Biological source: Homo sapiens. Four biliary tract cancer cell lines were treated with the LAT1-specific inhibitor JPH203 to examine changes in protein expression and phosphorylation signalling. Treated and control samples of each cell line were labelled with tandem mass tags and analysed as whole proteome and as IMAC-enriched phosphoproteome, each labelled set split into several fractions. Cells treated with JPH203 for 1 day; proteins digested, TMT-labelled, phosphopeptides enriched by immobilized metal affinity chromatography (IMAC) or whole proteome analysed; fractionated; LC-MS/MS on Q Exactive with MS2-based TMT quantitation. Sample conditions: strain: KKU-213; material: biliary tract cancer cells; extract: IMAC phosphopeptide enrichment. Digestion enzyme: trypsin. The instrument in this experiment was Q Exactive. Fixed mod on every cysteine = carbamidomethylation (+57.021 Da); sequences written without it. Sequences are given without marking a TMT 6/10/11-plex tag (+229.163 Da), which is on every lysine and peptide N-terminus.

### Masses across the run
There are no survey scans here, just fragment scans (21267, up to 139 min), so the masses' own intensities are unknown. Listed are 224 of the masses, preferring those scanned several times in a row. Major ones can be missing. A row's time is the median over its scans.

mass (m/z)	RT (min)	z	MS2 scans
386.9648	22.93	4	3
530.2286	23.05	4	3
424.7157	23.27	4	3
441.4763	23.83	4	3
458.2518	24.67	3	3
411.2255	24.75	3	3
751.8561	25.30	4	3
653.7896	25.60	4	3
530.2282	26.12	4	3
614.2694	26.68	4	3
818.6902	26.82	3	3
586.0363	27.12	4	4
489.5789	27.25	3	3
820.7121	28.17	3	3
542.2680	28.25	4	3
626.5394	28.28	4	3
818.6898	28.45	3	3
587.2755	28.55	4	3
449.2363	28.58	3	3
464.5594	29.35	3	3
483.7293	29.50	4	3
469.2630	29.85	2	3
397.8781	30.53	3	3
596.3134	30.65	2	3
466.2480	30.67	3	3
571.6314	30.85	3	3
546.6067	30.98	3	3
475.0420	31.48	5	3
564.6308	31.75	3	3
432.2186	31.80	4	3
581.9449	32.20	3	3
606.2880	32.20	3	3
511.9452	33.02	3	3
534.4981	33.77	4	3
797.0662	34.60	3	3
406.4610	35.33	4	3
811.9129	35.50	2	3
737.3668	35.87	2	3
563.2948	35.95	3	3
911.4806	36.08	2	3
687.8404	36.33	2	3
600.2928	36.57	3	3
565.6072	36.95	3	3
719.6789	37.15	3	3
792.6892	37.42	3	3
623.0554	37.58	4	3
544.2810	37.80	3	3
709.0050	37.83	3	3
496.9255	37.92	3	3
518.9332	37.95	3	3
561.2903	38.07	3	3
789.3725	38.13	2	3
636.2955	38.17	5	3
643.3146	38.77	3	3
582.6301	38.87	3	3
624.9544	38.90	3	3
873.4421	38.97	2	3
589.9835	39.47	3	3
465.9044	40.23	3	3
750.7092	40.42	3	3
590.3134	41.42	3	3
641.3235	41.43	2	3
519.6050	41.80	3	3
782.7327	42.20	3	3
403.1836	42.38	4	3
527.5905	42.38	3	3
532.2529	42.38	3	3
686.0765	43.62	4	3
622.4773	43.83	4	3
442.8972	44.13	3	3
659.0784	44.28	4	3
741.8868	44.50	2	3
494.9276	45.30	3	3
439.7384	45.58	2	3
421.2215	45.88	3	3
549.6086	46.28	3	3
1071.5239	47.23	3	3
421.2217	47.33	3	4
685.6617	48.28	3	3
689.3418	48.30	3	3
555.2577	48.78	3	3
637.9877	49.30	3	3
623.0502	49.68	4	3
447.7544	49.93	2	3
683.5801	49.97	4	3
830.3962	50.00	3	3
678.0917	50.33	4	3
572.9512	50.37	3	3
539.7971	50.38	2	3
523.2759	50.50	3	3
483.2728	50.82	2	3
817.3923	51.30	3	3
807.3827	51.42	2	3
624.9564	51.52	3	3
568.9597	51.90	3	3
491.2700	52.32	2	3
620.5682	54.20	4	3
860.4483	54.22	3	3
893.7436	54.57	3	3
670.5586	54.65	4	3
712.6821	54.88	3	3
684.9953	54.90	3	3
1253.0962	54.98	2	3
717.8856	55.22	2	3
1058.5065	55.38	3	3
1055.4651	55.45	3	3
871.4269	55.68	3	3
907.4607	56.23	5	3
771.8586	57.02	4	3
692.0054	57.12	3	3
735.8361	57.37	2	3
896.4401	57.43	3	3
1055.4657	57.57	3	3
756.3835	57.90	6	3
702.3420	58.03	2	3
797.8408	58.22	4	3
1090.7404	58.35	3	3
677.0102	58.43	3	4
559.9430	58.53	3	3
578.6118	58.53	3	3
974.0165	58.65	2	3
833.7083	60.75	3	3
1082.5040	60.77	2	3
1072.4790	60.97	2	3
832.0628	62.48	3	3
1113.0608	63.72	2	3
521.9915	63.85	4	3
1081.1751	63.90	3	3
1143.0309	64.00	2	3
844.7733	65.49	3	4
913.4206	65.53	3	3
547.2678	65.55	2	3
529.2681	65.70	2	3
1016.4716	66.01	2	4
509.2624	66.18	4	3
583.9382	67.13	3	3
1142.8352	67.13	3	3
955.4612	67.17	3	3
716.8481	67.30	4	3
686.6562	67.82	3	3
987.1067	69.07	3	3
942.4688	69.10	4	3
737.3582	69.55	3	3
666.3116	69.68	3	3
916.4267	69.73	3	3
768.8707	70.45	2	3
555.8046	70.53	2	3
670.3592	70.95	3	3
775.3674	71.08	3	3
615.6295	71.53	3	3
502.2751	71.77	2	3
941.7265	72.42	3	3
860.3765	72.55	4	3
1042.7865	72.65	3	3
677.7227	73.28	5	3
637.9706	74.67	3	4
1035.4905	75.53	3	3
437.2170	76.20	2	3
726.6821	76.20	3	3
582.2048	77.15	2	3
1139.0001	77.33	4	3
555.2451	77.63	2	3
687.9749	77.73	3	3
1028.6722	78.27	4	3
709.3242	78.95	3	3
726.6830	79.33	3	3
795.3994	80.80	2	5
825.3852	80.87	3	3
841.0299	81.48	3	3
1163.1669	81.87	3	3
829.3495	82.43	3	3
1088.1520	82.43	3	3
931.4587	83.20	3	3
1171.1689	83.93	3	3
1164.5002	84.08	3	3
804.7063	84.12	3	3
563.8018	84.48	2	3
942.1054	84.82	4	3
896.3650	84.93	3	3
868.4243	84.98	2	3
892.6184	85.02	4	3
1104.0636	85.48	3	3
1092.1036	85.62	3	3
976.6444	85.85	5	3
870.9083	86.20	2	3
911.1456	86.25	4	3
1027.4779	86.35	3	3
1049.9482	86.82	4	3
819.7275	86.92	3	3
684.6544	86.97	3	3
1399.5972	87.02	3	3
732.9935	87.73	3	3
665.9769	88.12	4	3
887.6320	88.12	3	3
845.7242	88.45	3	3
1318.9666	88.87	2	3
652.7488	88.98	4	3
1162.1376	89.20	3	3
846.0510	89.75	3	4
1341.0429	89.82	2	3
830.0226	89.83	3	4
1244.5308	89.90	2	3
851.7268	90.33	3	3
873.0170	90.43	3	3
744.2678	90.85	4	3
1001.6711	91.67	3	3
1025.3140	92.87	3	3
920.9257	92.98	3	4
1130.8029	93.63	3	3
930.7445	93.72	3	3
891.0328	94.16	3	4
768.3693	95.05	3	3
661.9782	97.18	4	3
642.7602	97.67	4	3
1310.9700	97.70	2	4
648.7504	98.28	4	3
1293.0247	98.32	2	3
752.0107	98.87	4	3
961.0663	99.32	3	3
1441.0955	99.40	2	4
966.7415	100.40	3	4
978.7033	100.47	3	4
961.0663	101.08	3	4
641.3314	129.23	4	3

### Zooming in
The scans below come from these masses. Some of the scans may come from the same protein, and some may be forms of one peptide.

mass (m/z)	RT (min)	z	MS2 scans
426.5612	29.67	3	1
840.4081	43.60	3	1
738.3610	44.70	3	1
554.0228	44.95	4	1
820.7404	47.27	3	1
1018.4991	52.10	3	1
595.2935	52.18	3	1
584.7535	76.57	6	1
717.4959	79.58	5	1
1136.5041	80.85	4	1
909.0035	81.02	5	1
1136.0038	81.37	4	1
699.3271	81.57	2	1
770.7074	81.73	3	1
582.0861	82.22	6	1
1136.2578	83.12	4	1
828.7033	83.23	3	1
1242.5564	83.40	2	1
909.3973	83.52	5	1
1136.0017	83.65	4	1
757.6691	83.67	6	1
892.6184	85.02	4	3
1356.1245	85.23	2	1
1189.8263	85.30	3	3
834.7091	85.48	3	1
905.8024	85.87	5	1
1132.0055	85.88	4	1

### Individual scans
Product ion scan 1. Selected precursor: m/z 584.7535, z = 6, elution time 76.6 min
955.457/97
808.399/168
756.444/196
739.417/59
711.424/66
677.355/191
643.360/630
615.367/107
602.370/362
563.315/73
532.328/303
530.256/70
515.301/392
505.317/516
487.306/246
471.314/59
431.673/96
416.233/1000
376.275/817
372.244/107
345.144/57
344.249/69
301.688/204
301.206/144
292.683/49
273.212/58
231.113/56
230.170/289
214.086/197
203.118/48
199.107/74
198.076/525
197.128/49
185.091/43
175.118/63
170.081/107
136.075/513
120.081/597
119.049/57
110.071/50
Fragment matches: y1 (376.28), y2 (505.32), y3 (602.37), y3^2 (301.69), b1 (301.21), b2 (416.23), b3 (515.30), b4 (643.36), b5 (756.44), y3-H2O^2 (292.68), b5-NH3 (739.42), a1 (273.21), a3 (487.31), a4 (615.37), imm. H (110.07), imm. F (120.08), imm. Y (136.08), tag ion (230.17)
First choice: ADVQLFM[Oxidation]DDDSYSHHS[Phospho]GLEY[Phospho]ADPEK
Confidence: 15%
Not ruled out: ADVQLFM[Oxidation]DDDS[Phospho]YSHHSGLEY[Phospho]ADPEK [10%]; ADVQLFM[Oxidation]DDDS[Phospho]YSHHS[Phospho]GLEYADPEK [10%]; ADVQLFM[Oxidation]DDDSYS[Phospho]HHSGLEY[Phospho]ADPEK [10%]

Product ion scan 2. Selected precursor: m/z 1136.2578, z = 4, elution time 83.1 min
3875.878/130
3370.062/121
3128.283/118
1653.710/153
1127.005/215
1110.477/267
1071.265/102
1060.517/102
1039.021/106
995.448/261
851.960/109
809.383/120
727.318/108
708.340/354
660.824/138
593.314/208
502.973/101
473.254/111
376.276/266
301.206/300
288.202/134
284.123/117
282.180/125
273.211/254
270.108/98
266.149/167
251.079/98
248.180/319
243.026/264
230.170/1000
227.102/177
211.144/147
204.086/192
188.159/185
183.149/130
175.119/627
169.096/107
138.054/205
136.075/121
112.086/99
Fragment matches: y1 (175.12), b1 (301.21), b3 (593.31), b4 (708.34), b5 (809.38), b7 (995.45), b8 (1110.48), b19^2 (1127.01), a1 (273.21), APL internal (282.18), imm. R-NH3 (112.09), imm. Y (136.08), tag ion (230.17)
First choice: AYEDTADDGGELADERPAFPM[Oxidation]VTAPLAQPERGS[Phospho]MGS[Phospho]LDR as its M+1 isotope
Confidence: 20%
Not ruled out: AYEDTADDGGELADERPAFPMVT[Phospho]APLAQPERGS[Phospho]M[Oxidation]GSLDR as its M+1 isotope [15%]; AYEDTADDGGELADERPAFPM[Oxidation]VT[Phospho]APLAQPERGSMGS[Phospho]LDR as its M+1 isotope [15%]; AYEDTADDGGELADERPAFPM[Oxidation]VT[Phospho]APLAQPERGS[Phospho]MGSLDR as its M+1 isotope [10%]

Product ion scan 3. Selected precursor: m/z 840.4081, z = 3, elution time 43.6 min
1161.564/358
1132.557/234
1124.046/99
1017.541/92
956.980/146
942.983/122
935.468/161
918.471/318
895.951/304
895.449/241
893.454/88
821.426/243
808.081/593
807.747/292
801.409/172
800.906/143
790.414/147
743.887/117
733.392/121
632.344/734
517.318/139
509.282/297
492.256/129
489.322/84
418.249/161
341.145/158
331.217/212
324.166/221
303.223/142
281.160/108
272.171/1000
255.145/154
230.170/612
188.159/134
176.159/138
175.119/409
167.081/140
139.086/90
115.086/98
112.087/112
Fragment matches: y1 (175.12), y2 (272.17), b1 (331.22), b2 (418.25), b3 (517.32), b4 (632.34), b5 (733.39), b6 (790.41), b7 (918.47), b8 (1017.54), b12^2 (743.89), b13^2 (800.91), b16^2 (956.98), y2-NH3 (255.15), y5-H3PO4 (509.28), y8-H3PO4 (821.43), y9-H3PO4 (935.47), y11-H3PO4 (1161.56), y17-H3PO4^2 (895.45), a1 (303.22), a3 (489.32), prec-H3PO4^3 (807.75), PEN internal (341.15), imm. R-NH3 (112.09), tag ion (230.17), b13^2 M+1 (801.41), prec-H3PO4^3 M+1 (808.08), y17-H3PO4^2 M+1 (895.95)
First choice: TSVDTGQVSRPENPSQPAS[Phospho]PR
Confidence: 85%
Not ruled out: TSVDTGQVSRPENPS[Phospho]QPASPR [15%]

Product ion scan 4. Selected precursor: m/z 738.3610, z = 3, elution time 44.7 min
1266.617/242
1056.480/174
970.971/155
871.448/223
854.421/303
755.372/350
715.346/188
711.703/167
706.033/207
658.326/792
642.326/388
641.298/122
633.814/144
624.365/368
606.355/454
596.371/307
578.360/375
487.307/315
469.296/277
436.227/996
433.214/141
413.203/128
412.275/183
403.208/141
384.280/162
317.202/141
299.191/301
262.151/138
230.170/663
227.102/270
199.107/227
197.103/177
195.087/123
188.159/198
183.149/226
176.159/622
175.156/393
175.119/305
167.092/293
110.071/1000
Fragment matches: y1 (175.12), y2 (262.15), y4 (433.21), y6 (658.33), y8 (871.45), y8^2 (436.23), b1 (317.20), b3 (487.31), b4 (624.37), y6-NH3 (641.30), y8-NH3 (854.42), b2-H2O (412.28), b3-H2O (469.30), b4-H2O (606.36), a4 (596.37), GH-CO internal (167.09), GH internal (195.09), PE-CO internal (199.11), PE internal (227.10), imm. H (110.07), tag ion (230.17)
First choice: SLGHPEPLS[Phospho]N[Deamidated]GRPQGNSR
Confidence: 90%

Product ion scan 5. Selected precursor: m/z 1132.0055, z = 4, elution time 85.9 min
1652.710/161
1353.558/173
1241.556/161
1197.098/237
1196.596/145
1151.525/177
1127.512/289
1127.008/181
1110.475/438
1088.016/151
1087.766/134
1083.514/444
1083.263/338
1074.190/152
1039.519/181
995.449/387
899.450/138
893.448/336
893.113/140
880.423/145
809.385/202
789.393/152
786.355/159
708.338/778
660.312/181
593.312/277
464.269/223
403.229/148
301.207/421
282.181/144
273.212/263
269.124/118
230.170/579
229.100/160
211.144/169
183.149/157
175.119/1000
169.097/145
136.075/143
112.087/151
Fragment matches: y1 (175.12), y3 (403.23), b1 (301.21), b2 (464.27), b3 (593.31), b4 (708.34), b5 (809.39), b6 (880.42), b7 (995.45), b8 (1110.48), b11 (1353.56), b14 (1652.71), b19^2 (1127.01), y6-H3PO4 (660.31), a1 (273.21), PA internal (169.10), PL-CO internal (183.15), PL internal (211.14), PM internal (229.10), APL internal (282.18), imm. R-NH3 (112.09), imm. Y (136.08), tag ion (230.17), b19^2 M+1 (1127.51)
First choice: AYEDTADDGGELADERPAFPMVTAPLAQPERGS[Phospho]MGS[Phospho]LDR
Confidence: 50%
Not ruled out: AYEDTADDGGELADERPAFPMVT[Phospho]APLAQPERGSMGS[Phospho]LDR [35%]

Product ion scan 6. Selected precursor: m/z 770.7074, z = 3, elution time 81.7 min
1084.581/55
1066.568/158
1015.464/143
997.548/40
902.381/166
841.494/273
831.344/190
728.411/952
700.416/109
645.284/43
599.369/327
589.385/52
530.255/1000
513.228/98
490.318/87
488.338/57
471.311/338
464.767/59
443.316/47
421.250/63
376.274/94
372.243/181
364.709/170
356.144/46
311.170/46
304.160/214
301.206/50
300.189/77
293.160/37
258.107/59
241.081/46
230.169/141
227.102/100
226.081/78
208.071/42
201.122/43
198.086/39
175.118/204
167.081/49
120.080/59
Fragment matches: y1 (175.12), y2 (304.16), y4 (530.26), y5 (645.28), y7 (831.34), y8 (902.38), y9 (1015.46), b1 (301.21), b2 (372.24), b3 (471.31), b4 (599.37), b5 (728.41), b6 (841.49), y4-NH3 (513.23), b8-H3PO4 (997.55), b9-H3PO4 (1084.58), a3 (443.32), a5 (700.42), LS internal (201.12), PE internal (227.10), QE internal (258.11), PEE internal (356.14), tag ion (230.17)
First choice: AAVQELSS[Phospho]SILAGEDPEER
Confidence: 50%
Not ruled out: AAVQELSSS[Phospho]ILAGEDPEER [45%]; AAVQELS[Phospho]SSILAGEDPEER [5%]

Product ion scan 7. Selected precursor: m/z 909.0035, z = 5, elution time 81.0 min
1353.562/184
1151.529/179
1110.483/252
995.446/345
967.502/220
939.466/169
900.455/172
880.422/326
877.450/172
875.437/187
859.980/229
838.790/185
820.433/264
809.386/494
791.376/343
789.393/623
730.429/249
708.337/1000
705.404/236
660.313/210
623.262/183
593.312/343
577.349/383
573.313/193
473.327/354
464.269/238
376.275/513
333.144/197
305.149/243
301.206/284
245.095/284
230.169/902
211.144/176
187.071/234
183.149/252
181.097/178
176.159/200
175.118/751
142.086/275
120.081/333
Fragment matches: y1 (175.12), b1 (301.21), b2 (464.27), b3 (593.31), b4 (708.34), b5 (809.39), b6 (880.42), b7 (995.45), b8 (1110.48), b11 (1353.56), y6-H3PO4 (660.31), b5-H2O (791.38), PL-CO internal (183.15), AD internal (187.07), PL internal (211.14), PM[Oxidation] internal (245.10), imm. F (120.08), tag ion (230.17)
First choice: AYEDTADDGGELADERPAFPM[Oxidation]VTAPLAQPERGS[Phospho]MGS[Phospho]LDR
Confidence: 45%
Not ruled out: AYEDTADDGGELADERPAFPM[Oxidation]VT[Phospho]APLAQPERGSMGS[Phospho]LDR [30%]; AYEDTADDGGELADERPAFPMVT[Phospho]APLAQPERGS[Phospho]M[Oxidation]GSLDR [5%]; AYEDTADDGGELADERPAFPM[Oxidation]VT[Phospho]APLAQPERGS[Phospho]MGSLDR [5%]

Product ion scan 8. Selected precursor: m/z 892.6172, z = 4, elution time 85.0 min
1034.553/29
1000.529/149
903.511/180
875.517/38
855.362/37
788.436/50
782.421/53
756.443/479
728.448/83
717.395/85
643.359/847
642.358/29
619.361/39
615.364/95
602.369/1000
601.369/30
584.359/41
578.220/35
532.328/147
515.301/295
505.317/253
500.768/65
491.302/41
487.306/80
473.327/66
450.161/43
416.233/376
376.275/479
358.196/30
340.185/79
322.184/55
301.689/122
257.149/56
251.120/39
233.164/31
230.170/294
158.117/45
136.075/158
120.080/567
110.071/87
Fragment matches: y1 (376.28), y2 (505.32), y3 (602.37), y3^2 (301.69), y4 (717.40), y5 (788.44), b2 (416.23), b3 (515.30), b4 (643.36), b5 (756.44), b6 (903.51), b7 (1034.55), y3-H2O (584.36), a3 (487.31), a4 (615.36), a5 (728.45), a6 (875.52), imm. H (110.07), imm. F (120.08), imm. Y (136.08), tag ion (230.17)
First choice: ADVQLFMDDDS[Phospho]YS[Phospho]HHS[Phospho]GLEYADPEK
Confidence: 15%
Not ruled out: ADVQLFMDDDS[Phospho]YSHHS[Phospho]GLEY[Phospho]ADPEK [10%]; ADVQLFMDDDS[Phospho]YS[Phospho]HHSGLEY[Phospho]ADPEK [10%]; ADVQLFMDDDSYS[Phospho]HHS[Phospho]GLEY[Phospho]ADPEK [10%]

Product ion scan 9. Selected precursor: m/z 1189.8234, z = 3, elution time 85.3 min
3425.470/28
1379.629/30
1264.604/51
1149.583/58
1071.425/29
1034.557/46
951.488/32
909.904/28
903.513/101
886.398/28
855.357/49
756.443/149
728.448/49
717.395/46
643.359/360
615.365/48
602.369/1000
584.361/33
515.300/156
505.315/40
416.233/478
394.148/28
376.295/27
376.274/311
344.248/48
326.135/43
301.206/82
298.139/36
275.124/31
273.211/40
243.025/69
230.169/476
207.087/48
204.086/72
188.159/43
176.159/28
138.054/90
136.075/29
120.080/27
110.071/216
Fragment matches: y1 (376.27), y2 (505.32), y3 (602.37), y4 (717.40), y6 (951.49), b1 (301.21), b2 (416.23), b3 (515.30), b4 (643.36), b5 (756.44), b6 (903.51), b7 (1034.56), b8 (1149.58), b9 (1264.60), b10 (1379.63), y3-H2O (584.36), a1 (273.21), a4 (615.37), a5 (728.45), HH internal (275.12), imm. H (110.07), imm. F (120.08), imm. Y (136.08), tag ion (230.17)
First choice: ADVQLFMDDDS[Phospho]YS[Phospho]HHS[Phospho]GLEYADPEK
Confidence: 30%
Not ruled out: ADVQLFMDDDSY[Phospho]S[Phospho]HHS[Phospho]GLEYADPEK [25%]; ADVQLFMDDDS[Phospho]Y[Phospho]SHHS[Phospho]GLEYADPEK [20%]; ADVQLFMDDDS[Phospho]Y[Phospho]S[Phospho]HHSGLEYADPEK [10%]

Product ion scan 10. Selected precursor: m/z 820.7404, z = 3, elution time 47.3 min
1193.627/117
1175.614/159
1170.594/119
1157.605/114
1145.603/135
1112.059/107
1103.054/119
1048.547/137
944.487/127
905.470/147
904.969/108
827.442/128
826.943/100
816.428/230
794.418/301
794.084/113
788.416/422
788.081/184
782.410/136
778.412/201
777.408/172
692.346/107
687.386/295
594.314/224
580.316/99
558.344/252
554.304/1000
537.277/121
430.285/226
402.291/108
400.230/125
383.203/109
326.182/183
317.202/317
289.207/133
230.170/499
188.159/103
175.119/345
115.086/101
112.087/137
Fragment matches: y1 (175.12), y4 (400.23), y6 (554.30), b1 (317.20), b2 (430.29), b3 (558.34), b4 (687.39), b5 (816.43), b6 (944.49), b8^2 (594.31), b12^2 (777.41), b13^2 (826.94), y3-NH3 (326.18), y4-NH3 (383.20), y6-NH3 (537.28), y13-H3PO4 (1175.61), b8-NH3 (1170.59), b15-H3PO4^2 (904.97), a1 (289.21), a2 (402.29), prec-H3PO4^3 (788.08), imm. R-NH3 (112.09), tag ion (230.17), prec-H3PO4^3 M+1 (788.42), b13^2 M+1 (827.44), b15-H3PO4^2 M+1 (905.47)
First choice: SLQEEQSRPPTAVSS[Phospho]PGGPAR
Confidence: 90%
Not ruled out: SLQEEQSRPPTAVS[Phospho]SPGGPAR [10%]

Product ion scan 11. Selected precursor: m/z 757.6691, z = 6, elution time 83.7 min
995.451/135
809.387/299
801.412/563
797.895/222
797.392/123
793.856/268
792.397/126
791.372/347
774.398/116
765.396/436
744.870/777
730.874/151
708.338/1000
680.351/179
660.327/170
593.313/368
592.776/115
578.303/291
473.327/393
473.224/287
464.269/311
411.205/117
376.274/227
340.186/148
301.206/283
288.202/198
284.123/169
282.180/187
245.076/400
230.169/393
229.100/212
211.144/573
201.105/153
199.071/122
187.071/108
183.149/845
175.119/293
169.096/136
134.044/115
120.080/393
Fragment matches: y1 (175.12), b1 (301.21), b2 (464.27), b3 (593.31), b4 (708.34), b5 (809.39), b7 (995.45), b5-H2O (791.37), APL internal (282.18), imm. F (120.08), tag ion (230.17)
First choice: AYEDTADDGGELADERPAFPM[Oxidation]VTAPLAQPERGS[Phospho]MGS[Phospho]LDR
Confidence: 20%
Not ruled out: AYEDTADDGGELADERPAFPM[Oxidation]VT[Phospho]APLAQPERGSMGS[Phospho]LDR [15%]; AYEDTADDGGELADERPAFPMVT[Phospho]APLAQPERGS[Phospho]M[Oxidation]GSLDR [15%]; AYEDTADDGGELADERPAFPM[Oxidation]VT[Phospho]APLAQPERGS[Phospho]MGSLDR [10%]

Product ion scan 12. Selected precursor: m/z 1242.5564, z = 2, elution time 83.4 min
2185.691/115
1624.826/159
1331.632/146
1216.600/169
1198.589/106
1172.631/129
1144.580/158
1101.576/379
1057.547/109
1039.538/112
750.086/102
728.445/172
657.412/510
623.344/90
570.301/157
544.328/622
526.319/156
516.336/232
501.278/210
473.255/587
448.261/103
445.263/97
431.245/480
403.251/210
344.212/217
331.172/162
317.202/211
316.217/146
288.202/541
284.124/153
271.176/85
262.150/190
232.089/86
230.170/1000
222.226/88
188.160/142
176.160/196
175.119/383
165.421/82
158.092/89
Fragment matches: y1 (175.12), y2 (262.15), b1 (344.21), b2 (431.25), b3 (544.33), b4 (657.41), b5 (728.45), y1-NH3 (158.09), y3-H3PO4 (331.17), y5-H3PO4 (501.28), b3-H2O (526.32), a1 (316.22), a2 (403.25), a3 (516.34), tag ion (230.17)
First choice: NSLLAGGDDDT[Phospho]MSVISGIS[Phospho]SR
Confidence: 40%
Not ruled out: NSLLAGGDDDTMSVIS[Phospho]GIS[Phospho]SR [25%]; NSLLAGGDDDTMS[Phospho]VISGIS[Phospho]SR [15%]; NSLLAGGDDDT[Phospho]MSVISGISS[Phospho]R [5%]

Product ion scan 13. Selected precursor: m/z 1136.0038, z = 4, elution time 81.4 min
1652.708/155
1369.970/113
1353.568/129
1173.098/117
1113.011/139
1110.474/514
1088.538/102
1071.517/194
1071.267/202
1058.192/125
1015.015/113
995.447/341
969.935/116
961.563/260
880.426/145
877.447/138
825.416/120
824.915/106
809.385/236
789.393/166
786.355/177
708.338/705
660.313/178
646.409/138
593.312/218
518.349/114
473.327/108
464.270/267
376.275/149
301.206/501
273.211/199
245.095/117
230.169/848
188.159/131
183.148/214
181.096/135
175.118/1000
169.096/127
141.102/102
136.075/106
Fragment matches: y1 (175.12), b1 (301.21), b2 (464.27), b3 (593.31), b4 (708.34), b5 (809.39), b6 (880.43), b7 (995.45), b8 (1110.47), b11 (1353.57), b14 (1652.71), y6-H3PO4 (660.31), a1 (273.21), PA-CO internal (141.10), PA internal (169.10), PM[Oxidation] internal (245.10), imm. Y (136.08), tag ion (230.17)
First choice: AYEDTADDGGELADERPAFPM[Oxidation]VTAPLAQPERGS[Phospho]MGS[Phospho]LDR
Confidence: 45%
Not ruled out: AYEDTADDGGELADERPAFPM[Oxidation]VT[Phospho]APLAQPERGSMGS[Phospho]LDR [30%]; AYEDTADDGGELADERPAFPMVT[Phospho]APLAQPERGSM[Oxidation]GS[Phospho]LDR [5%]; AYEDTADDGGELADERPAFPM[Oxidation]VT[Phospho]APLAQPERGS[Phospho]MGSLDR [5%]

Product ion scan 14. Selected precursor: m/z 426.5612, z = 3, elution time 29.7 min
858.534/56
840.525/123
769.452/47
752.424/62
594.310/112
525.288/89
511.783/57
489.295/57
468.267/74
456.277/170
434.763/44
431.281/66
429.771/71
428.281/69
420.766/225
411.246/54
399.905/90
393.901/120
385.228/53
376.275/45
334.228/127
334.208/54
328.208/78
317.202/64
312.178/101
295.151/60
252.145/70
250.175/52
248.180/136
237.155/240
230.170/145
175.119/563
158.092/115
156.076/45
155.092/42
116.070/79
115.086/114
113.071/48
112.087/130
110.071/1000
Fragment matches: y1 (175.12), y2 (312.18), y3 (411.25), y4 (468.27), y5 (525.29), b1 (317.20), b2^2 (237.16), y1-NH3 (158.09), y2-NH3 (295.15), y6-H3PO4 (594.31), b2-NH3 (456.28), b4-H3PO4^2 (328.21), b6-H3PO4 (769.45), b6-H3PO4^2 (385.23), b7-H3PO4^2 (434.76), prec-H3PO4^3 (393.90), imm. H (110.07), imm. R-NH3 (112.09), tag ion (230.17)
First choice: SRLS[Phospho]GGVHR
Confidence: 99%

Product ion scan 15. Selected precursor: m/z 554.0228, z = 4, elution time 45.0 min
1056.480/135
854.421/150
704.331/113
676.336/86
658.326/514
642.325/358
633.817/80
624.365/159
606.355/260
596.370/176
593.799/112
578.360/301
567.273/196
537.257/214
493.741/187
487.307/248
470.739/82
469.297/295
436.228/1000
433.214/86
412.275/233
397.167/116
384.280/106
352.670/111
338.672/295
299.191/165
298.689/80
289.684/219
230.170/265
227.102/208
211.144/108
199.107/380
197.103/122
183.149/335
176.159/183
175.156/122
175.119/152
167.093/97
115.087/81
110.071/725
Fragment matches: y1 (175.12), y4 (433.21), y6 (658.33), y8^2 (436.23), b1 (397.17), b3 (567.27), b4 (704.33), b4^2 (352.67), y8-NH3 (854.42), b2-H3PO4 (412.28), b3-H3PO4 (469.30), b4-H3PO4 (606.36), a4 (676.34), PL-CO internal (183.15), PE-CO internal (199.11), PL internal (211.14), PE internal (227.10), imm. H (110.07), tag ion (230.17)
First choice: S[Phospho]LGHPEPLSNGRPQGNSR as its M+1 isotope
Confidence: 90%

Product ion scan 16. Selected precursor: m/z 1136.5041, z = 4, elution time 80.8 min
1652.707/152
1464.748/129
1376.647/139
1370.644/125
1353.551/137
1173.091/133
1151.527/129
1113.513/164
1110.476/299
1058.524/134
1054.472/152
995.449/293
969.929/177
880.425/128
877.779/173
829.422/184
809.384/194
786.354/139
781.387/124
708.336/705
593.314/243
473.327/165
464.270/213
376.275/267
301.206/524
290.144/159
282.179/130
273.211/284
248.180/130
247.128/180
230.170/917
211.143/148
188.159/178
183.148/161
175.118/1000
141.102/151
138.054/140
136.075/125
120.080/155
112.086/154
Fragment matches: y1 (175.12), y2 (290.14), b1 (301.21), b2 (464.27), b3 (593.31), b4 (708.34), b5 (809.38), b6 (880.43), b7 (995.45), b8 (1110.48), b11 (1353.55), b14 (1652.71), b24^2 (1376.65), a1 (273.21), a5 (781.39), PL-CO internal (183.15), PL internal (211.14), APL internal (282.18), imm. R-NH3 (112.09), imm. F (120.08), imm. Y (136.08), tag ion (230.17)
First choice: AYEDTADDGGELADERPAFPMVTAPLAQPERGS[Phospho]M[Oxidation]GS[Phospho]LDR as its M+2 isotope
Confidence: 30%
Not ruled out: AYEDTADDGGELADERPAFPM[Oxidation]VTAPLAQPERGS[Phospho]MGS[Phospho]LDR as its M+2 isotope [20%]; AYEDTADDGGELADERPAFPMVT[Phospho]APLAQPERGS[Phospho]M[Oxidation]GSLDR as its M+2 isotope [20%]; AYEDTADDGGELADERPAFPMVT[Phospho]APLAQPERGSM[Oxidation]GS[Phospho]LDR as its M+2 isotope [15%]

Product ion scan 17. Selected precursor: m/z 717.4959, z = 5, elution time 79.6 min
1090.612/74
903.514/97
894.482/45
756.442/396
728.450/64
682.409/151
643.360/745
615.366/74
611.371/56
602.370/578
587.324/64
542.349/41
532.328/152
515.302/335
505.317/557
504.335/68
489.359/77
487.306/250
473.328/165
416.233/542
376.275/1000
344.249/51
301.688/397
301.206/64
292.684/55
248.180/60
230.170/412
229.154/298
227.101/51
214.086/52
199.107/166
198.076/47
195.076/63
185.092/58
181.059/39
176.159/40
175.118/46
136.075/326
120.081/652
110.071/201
Fragment matches: y1 (376.28), y2 (505.32), y3 (602.37), y3^2 (301.69), b1 (301.21), b2 (416.23), b3 (515.30), b4 (643.36), b5 (756.44), b6 (903.51), y3-H2O^2 (292.68), a3 (487.31), a4 (615.37), a5 (728.45), PE-CO internal (199.11), PE internal (227.10), imm. H (110.07), imm. F (120.08), imm. Y (136.08), tag ion (230.17)
First choice: ADVQLFM[Oxidation]DDDS[Phospho]YSHHS[Phospho]GLEY[Phospho]ADPEK
Confidence: 15%
Not ruled out: ADVQLFM[Oxidation]DDDSYS[Phospho]HHS[Phospho]GLEY[Phospho]ADPEK [15%]; ADVQLFM[Oxidation]DDDS[Phospho]YS[Phospho]HHSGLEY[Phospho]ADPEK [10%]; ADVQLFM[Oxidation]DDDS[Phospho]YS[Phospho]HHS[Phospho]GLEYADPEK [10%]

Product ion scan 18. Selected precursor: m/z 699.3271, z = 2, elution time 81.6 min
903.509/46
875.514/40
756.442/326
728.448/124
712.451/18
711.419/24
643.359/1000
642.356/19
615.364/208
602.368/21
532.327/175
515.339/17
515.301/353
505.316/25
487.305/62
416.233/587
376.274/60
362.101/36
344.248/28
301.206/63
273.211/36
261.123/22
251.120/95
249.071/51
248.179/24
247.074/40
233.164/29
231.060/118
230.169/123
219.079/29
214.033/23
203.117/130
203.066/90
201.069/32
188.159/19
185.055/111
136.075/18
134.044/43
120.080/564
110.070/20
Fragment matches: y1 (134.04), y2 (249.07), b1 (301.21), b2 (416.23), b3 (515.30), b4 (643.36), b5 (756.44), b6 (903.51), y2-H2O (231.06), a1 (273.21), a3 (487.31), a4 (615.36), a5 (728.45), a6 (875.51), MD-CO internal (219.08), MD internal (247.07), MDD internal (362.10), imm. F (120.08), tag ion (230.17)
First choice: ADVQLFMDDD
Confidence: 99%

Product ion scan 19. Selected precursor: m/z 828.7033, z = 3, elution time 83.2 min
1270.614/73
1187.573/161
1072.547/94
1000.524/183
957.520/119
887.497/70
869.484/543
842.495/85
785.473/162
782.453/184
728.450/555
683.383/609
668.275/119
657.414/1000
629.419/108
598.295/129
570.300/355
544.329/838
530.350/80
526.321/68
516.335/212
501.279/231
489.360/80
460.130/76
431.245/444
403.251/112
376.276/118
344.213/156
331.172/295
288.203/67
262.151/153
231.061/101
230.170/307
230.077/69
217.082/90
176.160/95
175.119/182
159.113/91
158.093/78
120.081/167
Fragment matches: y1 (175.12), y2 (262.15), b1 (344.21), b2 (431.25), b3 (544.33), b4 (657.41), b5 (728.45), b6 (785.47), b7 (842.50), b8 (957.52), b9 (1072.55), b10 (1187.57), y1-NH3 (158.09), y3-H3PO4 (331.17), y5-H3PO4 (501.28), y6-H3PO4 (668.28), b3-H2O (526.32), b11-H2O (1270.61), a2 (403.25), a3 (516.34), a4 (629.42), DT internal (217.08), GGD internal (230.08), DD internal (231.06), tag ion (230.17)
First choice: NSLLAGGDDDTMSVIS[Phospho]GIS[Phospho]SR
Confidence: 70%
Not ruled out: NSLLAGGDDDT[Phospho]MSVISGIS[Phospho]SR [15%]; NSLLAGGDDDTMSVIS[Phospho]GISS[Phospho]R [5%]

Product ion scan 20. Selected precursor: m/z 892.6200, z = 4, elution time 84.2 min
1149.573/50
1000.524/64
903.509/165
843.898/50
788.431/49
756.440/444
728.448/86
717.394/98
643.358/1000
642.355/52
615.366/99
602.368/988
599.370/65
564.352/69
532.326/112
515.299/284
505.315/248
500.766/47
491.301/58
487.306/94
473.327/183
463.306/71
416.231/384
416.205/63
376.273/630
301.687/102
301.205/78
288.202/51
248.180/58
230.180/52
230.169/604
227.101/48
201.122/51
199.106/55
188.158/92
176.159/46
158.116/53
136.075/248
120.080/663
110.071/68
Fragment matches: y1 (376.27), y2 (505.32), y3 (602.37), y3^2 (301.69), y4 (717.39), y5 (788.43), b1 (301.21), b2 (416.23), b3 (515.30), b4 (643.36), b5 (756.44), b6 (903.51), b8 (1149.57), a3 (487.31), a4 (615.37), a5 (728.45), PE-CO internal (199.11), PE internal (227.10), imm. H (110.07), imm. F (120.08), imm. Y (136.08), tag ion (230.17)
First choice: ADVQLFMDDDS[Phospho]YS[Phospho]HHS[Phospho]GLEYADPEK
Confidence: 15%
Not ruled out: ADVQLFMDDDS[Phospho]YSHHS[Phospho]GLEY[Phospho]ADPEK [15%]; ADVQLFMDDDSYS[Phospho]HHS[Phospho]GLEY[Phospho]ADPEK [10%]; ADVQLFMDDDS[Phospho]YS[Phospho]HHSGLEY[Phospho]ADPEK [10%]

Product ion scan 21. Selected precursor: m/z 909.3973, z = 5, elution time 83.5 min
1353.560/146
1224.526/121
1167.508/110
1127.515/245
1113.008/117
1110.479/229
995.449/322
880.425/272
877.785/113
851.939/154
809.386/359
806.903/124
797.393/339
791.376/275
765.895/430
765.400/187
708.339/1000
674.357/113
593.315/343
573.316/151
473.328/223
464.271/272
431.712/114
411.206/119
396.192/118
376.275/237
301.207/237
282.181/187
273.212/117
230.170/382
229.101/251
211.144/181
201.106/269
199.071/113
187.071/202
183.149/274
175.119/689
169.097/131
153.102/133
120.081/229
Fragment matches: y1 (175.12), b1 (301.21), b2 (464.27), b3 (593.32), b4 (708.34), b5 (809.39), b6 (880.43), b7 (995.45), b8 (1110.48), b9 (1167.51), b10 (1224.53), b11 (1353.56), b5-H2O (791.38), a1 (273.21), PA internal (169.10), PL-CO internal (183.15), AD internal (187.07), PM-CO internal (201.11), PL internal (211.14), PM internal (229.10), APL internal (282.18), imm. F (120.08), tag ion (230.17)
First choice: AYEDTADDGGELADERPAFPMVTAPLAQPERGS[Phospho]M[Oxidation]GS[Phospho]LDR as its M+2 isotope
Confidence: 25%
Not ruled out: AYEDTADDGGELADERPAFPMVT[Phospho]APLAQPERGSM[Oxidation]GS[Phospho]LDR as its M+2 isotope [20%]; AYEDTADDGGELADERPAFPMVT[Phospho]APLAQPERGS[Phospho]M[Oxidation]GSLDR as its M+2 isotope [20%]; AYEDTADDGGELADERPAFPM[Oxidation]VT[Phospho]APLAQPERGS[Phospho]MGSLDR as its M+2 isotope [15%]

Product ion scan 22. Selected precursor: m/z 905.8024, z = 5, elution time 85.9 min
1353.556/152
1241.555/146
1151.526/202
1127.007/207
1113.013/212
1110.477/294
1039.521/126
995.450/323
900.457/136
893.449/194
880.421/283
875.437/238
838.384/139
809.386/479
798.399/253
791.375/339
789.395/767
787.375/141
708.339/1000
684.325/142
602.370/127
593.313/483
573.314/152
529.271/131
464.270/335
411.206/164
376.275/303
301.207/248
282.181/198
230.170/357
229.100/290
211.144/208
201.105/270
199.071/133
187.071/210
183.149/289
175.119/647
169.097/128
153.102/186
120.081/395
Fragment matches: y1 (175.12), b1 (301.21), b2 (464.27), b3 (593.31), b4 (708.34), b5 (809.39), b6 (880.42), b7 (995.45), b8 (1110.48), b11 (1353.56), b19^2 (1127.01), y5-H3PO4 (529.27), y15-H3PO4^2 (838.38), b5-H2O (791.38), PA internal (169.10), PL-CO internal (183.15), AD internal (187.07), PM-CO internal (201.11), PL internal (211.14), PM internal (229.10), APL internal (282.18), imm. F (120.08), tag ion (230.17)
First choice: AYEDTADDGGELADERPAFPMVTAPLAQPERGS[Phospho]MGS[Phospho]LDR
Confidence: 50%
Not ruled out: AYEDTADDGGELADERPAFPMVT[Phospho]APLAQPERGSMGS[Phospho]LDR [35%]

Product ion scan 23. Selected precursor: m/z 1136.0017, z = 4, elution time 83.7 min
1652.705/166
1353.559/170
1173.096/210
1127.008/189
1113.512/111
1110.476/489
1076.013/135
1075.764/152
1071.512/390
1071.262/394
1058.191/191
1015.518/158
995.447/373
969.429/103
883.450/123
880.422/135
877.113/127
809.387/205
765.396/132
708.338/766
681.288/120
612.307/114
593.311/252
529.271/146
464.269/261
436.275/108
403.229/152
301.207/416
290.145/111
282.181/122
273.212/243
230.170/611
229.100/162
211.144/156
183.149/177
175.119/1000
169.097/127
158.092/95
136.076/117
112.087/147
Fragment matches: y1 (175.12), y2 (290.15), y3 (403.23), b1 (301.21), b2 (464.27), b3 (593.31), b4 (708.34), b5 (809.39), b6 (880.42), b7 (995.45), b8 (1110.48), b11 (1353.56), b14 (1652.71), b16^2 (969.43), b19^2 (1127.01), y1-NH3 (158.09), y5-H3PO4 (529.27), a1 (273.21), a2 (436.28), PA internal (169.10), PL-CO internal (183.15), PL internal (211.14), APL internal (282.18), imm. R-NH3 (112.09), imm. Y (136.08), tag ion (230.17)
First choice: AYEDTADDGGELADERPAFPM[Oxidation]VTAPLAQPERGS[Phospho]MGS[Phospho]LDR
Confidence: 35%
Not ruled out: AYEDTADDGGELADERPAFPMVT[Phospho]APLAQPERGSM[Oxidation]GS[Phospho]LDR [25%]; AYEDTADDGGELADERPAFPMVTAPLAQPERGS[Phospho]M[Oxidation]GS[Phospho]LDR [25%]

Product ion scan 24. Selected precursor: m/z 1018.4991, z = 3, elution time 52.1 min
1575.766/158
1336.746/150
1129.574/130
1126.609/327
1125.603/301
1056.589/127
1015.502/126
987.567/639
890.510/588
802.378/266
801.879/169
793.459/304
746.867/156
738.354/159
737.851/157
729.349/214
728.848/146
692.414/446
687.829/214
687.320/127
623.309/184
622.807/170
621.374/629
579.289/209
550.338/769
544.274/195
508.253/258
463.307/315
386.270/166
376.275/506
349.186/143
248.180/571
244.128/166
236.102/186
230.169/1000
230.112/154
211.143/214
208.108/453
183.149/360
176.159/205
Fragment matches: y1 (376.28), y2 (463.31), y3 (550.34), y4 (621.37), y5 (692.41), y6 (793.46), y7 (890.51), y8 (987.57), b1 (386.27), b7 (1015.50), b7^2 (508.25), b9^2 (579.29), b10^2 (622.81), b11^2 (687.32), b12^2 (737.85), b13^2 (801.88), y9-H3PO4 (1056.59), b12-H2O^2 (728.85), PL-CO internal (183.15), PL internal (211.14), TQ internal (230.11), TAA internal (244.13), tag ion (230.17), b10^2 M+1 (623.31), b12-H2O^2 M+1 (729.35), b12^2 M+1 (738.35), b13^2 M+1 (802.38)
First choice: RDGEAQEAASETQPLSS[Phospho]PPTAASSK
Confidence: 90%
Not ruled out: RDGEAQEAASETQPLS[Phospho]SPPTAASSK [5%]

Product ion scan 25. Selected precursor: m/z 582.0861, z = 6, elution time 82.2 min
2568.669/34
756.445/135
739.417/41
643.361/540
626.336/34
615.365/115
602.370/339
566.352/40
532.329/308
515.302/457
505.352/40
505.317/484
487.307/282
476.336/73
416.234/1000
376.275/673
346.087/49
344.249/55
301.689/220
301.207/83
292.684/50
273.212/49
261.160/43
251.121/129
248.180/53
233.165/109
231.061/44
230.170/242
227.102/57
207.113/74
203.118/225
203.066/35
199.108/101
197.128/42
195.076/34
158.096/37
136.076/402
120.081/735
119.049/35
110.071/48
Fragment matches: y1 (376.28), y2 (505.32), y3 (602.37), y3^2 (301.69), b1 (301.21), b2 (416.23), b3 (515.30), b4 (643.36), b5 (756.45), y3-H2O^2 (292.68), b4-NH3 (626.34), b5-NH3 (739.42), a1 (273.21), a3 (487.31), a4 (615.37), PE-CO internal (199.11), DD-CO internal (203.07), PE internal (227.10), DD internal (231.06), LF-CO internal (233.17), LF internal (261.16), DDD internal (346.09), imm. H (110.07), imm. F (120.08), imm. Y (136.08), tag ion (230.17)
First choice: ADVQLFMDDDS[Phospho]YSHHS[Phospho]GLEYADPEK
Confidence: 10%
Not ruled out: ADVQLFMDDDSYSHHS[Phospho]GLEY[Phospho]ADPEK [10%]; ADVQLFMDDDSYS[Phospho]HHS[Phospho]GLEYADPEK [10%]; ADVQLFMDDDS[Phospho]YSHHSGLEY[Phospho]ADPEK [10%]

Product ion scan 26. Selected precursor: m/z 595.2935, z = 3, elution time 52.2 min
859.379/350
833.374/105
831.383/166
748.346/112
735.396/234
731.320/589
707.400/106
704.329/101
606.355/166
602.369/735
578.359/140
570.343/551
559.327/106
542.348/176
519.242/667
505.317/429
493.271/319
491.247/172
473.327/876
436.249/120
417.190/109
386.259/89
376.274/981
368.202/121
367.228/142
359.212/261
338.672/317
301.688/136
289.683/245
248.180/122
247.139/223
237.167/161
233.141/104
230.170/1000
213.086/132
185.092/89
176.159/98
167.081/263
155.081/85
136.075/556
Fragment matches: y1 (376.27), y2 (505.32), y3 (602.37), y3^2 (301.69), b1 (367.23), b4 (704.33), b5 (833.37), b5^2 (417.19), b2-H3PO4 (436.25), b3-H3PO4 (493.27), b3-H3PO4^2 (247.14), b4-H3PO4 (606.36), b5-H3PO4 (735.40), b5-H3PO4^2 (368.20), imm. Y (136.08), tag ion (230.17)
First choice: HS[Phospho]GLEYADPEK
Confidence: 99%

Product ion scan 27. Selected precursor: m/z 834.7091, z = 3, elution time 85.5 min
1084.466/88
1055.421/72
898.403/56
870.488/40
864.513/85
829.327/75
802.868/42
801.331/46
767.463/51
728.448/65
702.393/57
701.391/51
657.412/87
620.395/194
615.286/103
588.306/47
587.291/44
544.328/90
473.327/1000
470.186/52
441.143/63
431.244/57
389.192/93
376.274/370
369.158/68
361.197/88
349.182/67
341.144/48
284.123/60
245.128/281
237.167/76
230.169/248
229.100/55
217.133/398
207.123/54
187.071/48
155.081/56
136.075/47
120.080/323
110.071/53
Fragment matches: y3 (349.18), b2 (431.24), b3 (544.33), b4 (657.41), b5 (728.45), y6-H3PO4 (588.31), y7-H3PO4 (701.39), b6-H2O (767.46), tag ion (230.17), y7-H3PO4 M+1 (702.39)
First choice: NSLLAGGDDDTM[Oxidation]S[Phospho]VIS[Phospho]GISSR as its M+2 isotope
Confidence: 40%
Not ruled out: NSLLAGGDDDT[Phospho]M[Oxidation]SVIS[Phospho]GISSR as its M+2 isotope [40%]

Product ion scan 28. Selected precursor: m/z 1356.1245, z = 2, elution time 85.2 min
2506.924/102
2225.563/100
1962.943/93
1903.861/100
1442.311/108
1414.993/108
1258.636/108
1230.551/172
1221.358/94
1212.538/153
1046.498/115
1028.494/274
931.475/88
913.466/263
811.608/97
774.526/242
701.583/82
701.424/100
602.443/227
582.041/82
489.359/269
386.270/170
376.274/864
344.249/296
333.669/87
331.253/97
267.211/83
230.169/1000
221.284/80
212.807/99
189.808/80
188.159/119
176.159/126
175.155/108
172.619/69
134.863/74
Fragment matches: y1 (376.27), y2 (489.36), y3 (602.44), b1 (386.27), b7 (931.48), b8 (1046.50), b7-H2O (913.47), b8-H2O (1028.49), b10-H3PO4 (1230.55), tag ion (230.17)
First choice: RGTGQSDDS[Phospho]DIWDDT[Phospho]ALIK
Confidence: 85%

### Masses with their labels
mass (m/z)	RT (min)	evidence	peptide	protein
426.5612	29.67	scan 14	SRLS[Phospho]GGVHR	PDZD2
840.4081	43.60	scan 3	TSVDTGQVSRPENPSQPAS[Phospho]PR (site uncertain)	PDZD2
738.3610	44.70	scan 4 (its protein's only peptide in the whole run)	SLGHPEPLS[Phospho]N[Deamidated]GRPQGNSR	PSEN1 (rests on one peptide)
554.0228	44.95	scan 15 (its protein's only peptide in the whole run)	S[Phospho]LGHPEPLSNGRPQGNSR as its M+1 isotope	PSEN1 (rests on one peptide)
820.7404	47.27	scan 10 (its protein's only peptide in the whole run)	SLQEEQSRPPTAVSS[Phospho]PGGPAR (site uncertain)	SLC4A1AP (rests on one peptide)
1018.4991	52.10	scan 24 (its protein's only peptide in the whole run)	RDGEAQEAASETQPLSS[Phospho]PPTAASSK (site uncertain)	CABIN1 (rests on one peptide)
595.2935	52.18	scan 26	HS[Phospho]GLEYADPEK	CAV2
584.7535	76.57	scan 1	ADVQLFM[Oxidation]DDDSYSHHS[Phospho]GLEY[Phospho]ADPEK (only a guess)	CAV2, if the peptide is right
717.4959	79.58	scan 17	ADVQLFM[Oxidation]DDDS[Phospho]YSHHS[Phospho]GLEY[Phospho]ADPEK (only a guess)	CAV2, if the peptide is right
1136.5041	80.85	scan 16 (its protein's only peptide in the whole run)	AYEDTADDGGELADERPAFPMVTAPLAQPERGS[Phospho]M[Oxidation]GS[Phospho]LDR as its M+2 isotope (site uncertain)	ARVCF (rests on one peptide)
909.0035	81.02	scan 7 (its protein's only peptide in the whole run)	AYEDTADDGGELADERPAFPM[Oxidation]VTAPLAQPERGS[Phospho]MGS[Phospho]LDR (site uncertain)	ARVCF (rests on one peptide)
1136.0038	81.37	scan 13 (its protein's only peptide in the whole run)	AYEDTADDGGELADERPAFPM[Oxidation]VTAPLAQPERGS[Phospho]MGS[Phospho]LDR (site uncertain)	ARVCF (rests on one peptide)
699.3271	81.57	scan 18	ADVQLFMDDD	CAV2
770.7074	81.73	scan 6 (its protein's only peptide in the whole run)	AAVQELSS[Phospho]SILAGEDPEER (site uncertain)	PSEN1 (rests on one peptide)
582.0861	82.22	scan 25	ADVQLFMDDDS[Phospho]YSHHS[Phospho]GLEYADPEK (only a guess)	CAV2, if the peptide is right
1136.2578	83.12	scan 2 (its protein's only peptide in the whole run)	AYEDTADDGGELADERPAFPM[Oxidation]VTAPLAQPERGS[Phospho]MGS[Phospho]LDR as its M+1 isotope (only a guess)	ARVCF, if the peptide is right (rests on one peptide)
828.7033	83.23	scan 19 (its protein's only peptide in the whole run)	NSLLAGGDDDTMSVIS[Phospho]GIS[Phospho]SR (site uncertain)	STAG2 (rests on one peptide)
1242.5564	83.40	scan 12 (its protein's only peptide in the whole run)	NSLLAGGDDDT[Phospho]MSVISGIS[Phospho]SR (only a guess)	STAG2, if the peptide is right (rests on one peptide)
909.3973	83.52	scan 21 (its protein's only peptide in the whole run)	AYEDTADDGGELADERPAFPMVTAPLAQPERGS[Phospho]M[Oxidation]GS[Phospho]LDR as its M+2 isotope (only a guess)	ARVCF, if the peptide is right (rests on one peptide)
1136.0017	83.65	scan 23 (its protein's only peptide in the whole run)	AYEDTADDGGELADERPAFPM[Oxidation]VTAPLAQPERGS[Phospho]MGS[Phospho]LDR (site uncertain)	ARVCF (rests on one peptide)
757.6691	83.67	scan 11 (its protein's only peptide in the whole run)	AYEDTADDGGELADERPAFPM[Oxidation]VTAPLAQPERGS[Phospho]MGS[Phospho]LDR (only a guess)	ARVCF, if the peptide is right (rests on one peptide)
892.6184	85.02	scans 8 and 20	ADVQLFMDDDS[Phospho]YS[Phospho]HHS[Phospho]GLEYADPEK (only a guess)	CAV2, if the peptide is right
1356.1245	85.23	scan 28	RGTGQSDDS[Phospho]DIWDDT[Phospho]ALIK	SMN1
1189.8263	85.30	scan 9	ADVQLFMDDDS[Phospho]YS[Phospho]HHS[Phospho]GLEYADPEK (site uncertain)	CAV2
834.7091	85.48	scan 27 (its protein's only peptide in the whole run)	NSLLAGGDDDTM[Oxidation]S[Phospho]VIS[Phospho]GISSR as its M+2 isotope (only a guess)	STAG2, if the peptide is right (rests on one peptide)
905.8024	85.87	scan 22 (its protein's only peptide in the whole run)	AYEDTADDGGELADERPAFPMVTAPLAQPERGS[Phospho]MGS[Phospho]LDR (site uncertain)	ARVCF (rests on one peptide)
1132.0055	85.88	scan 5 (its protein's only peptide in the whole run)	AYEDTADDGGELADERPAFPMVTAPLAQPERGS[Phospho]MGS[Phospho]LDR (site uncertain)	ARVCF (rests on one peptide)

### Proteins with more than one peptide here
- Scans 3 and 14: 2 peptides of PDZ domain-containing protein 2 (PDZD2, O15018). These scans cover residues 503-511 and 1252-1272 of its 2839 residues.
- Scans 4, 6 and 15: 2 peptides of Presenilin-1 (PSEN1, P49768). These scans cover residues 43-60 and 359-377 of its 467 residues.
- Scans 9, 18 and 26: 3 peptides of Caveolin-2 (CAV2, P51636). These scans cover residues 8-32 of its 162 residues. Scans 1, 8, 17, 20 and 25 may belong here too.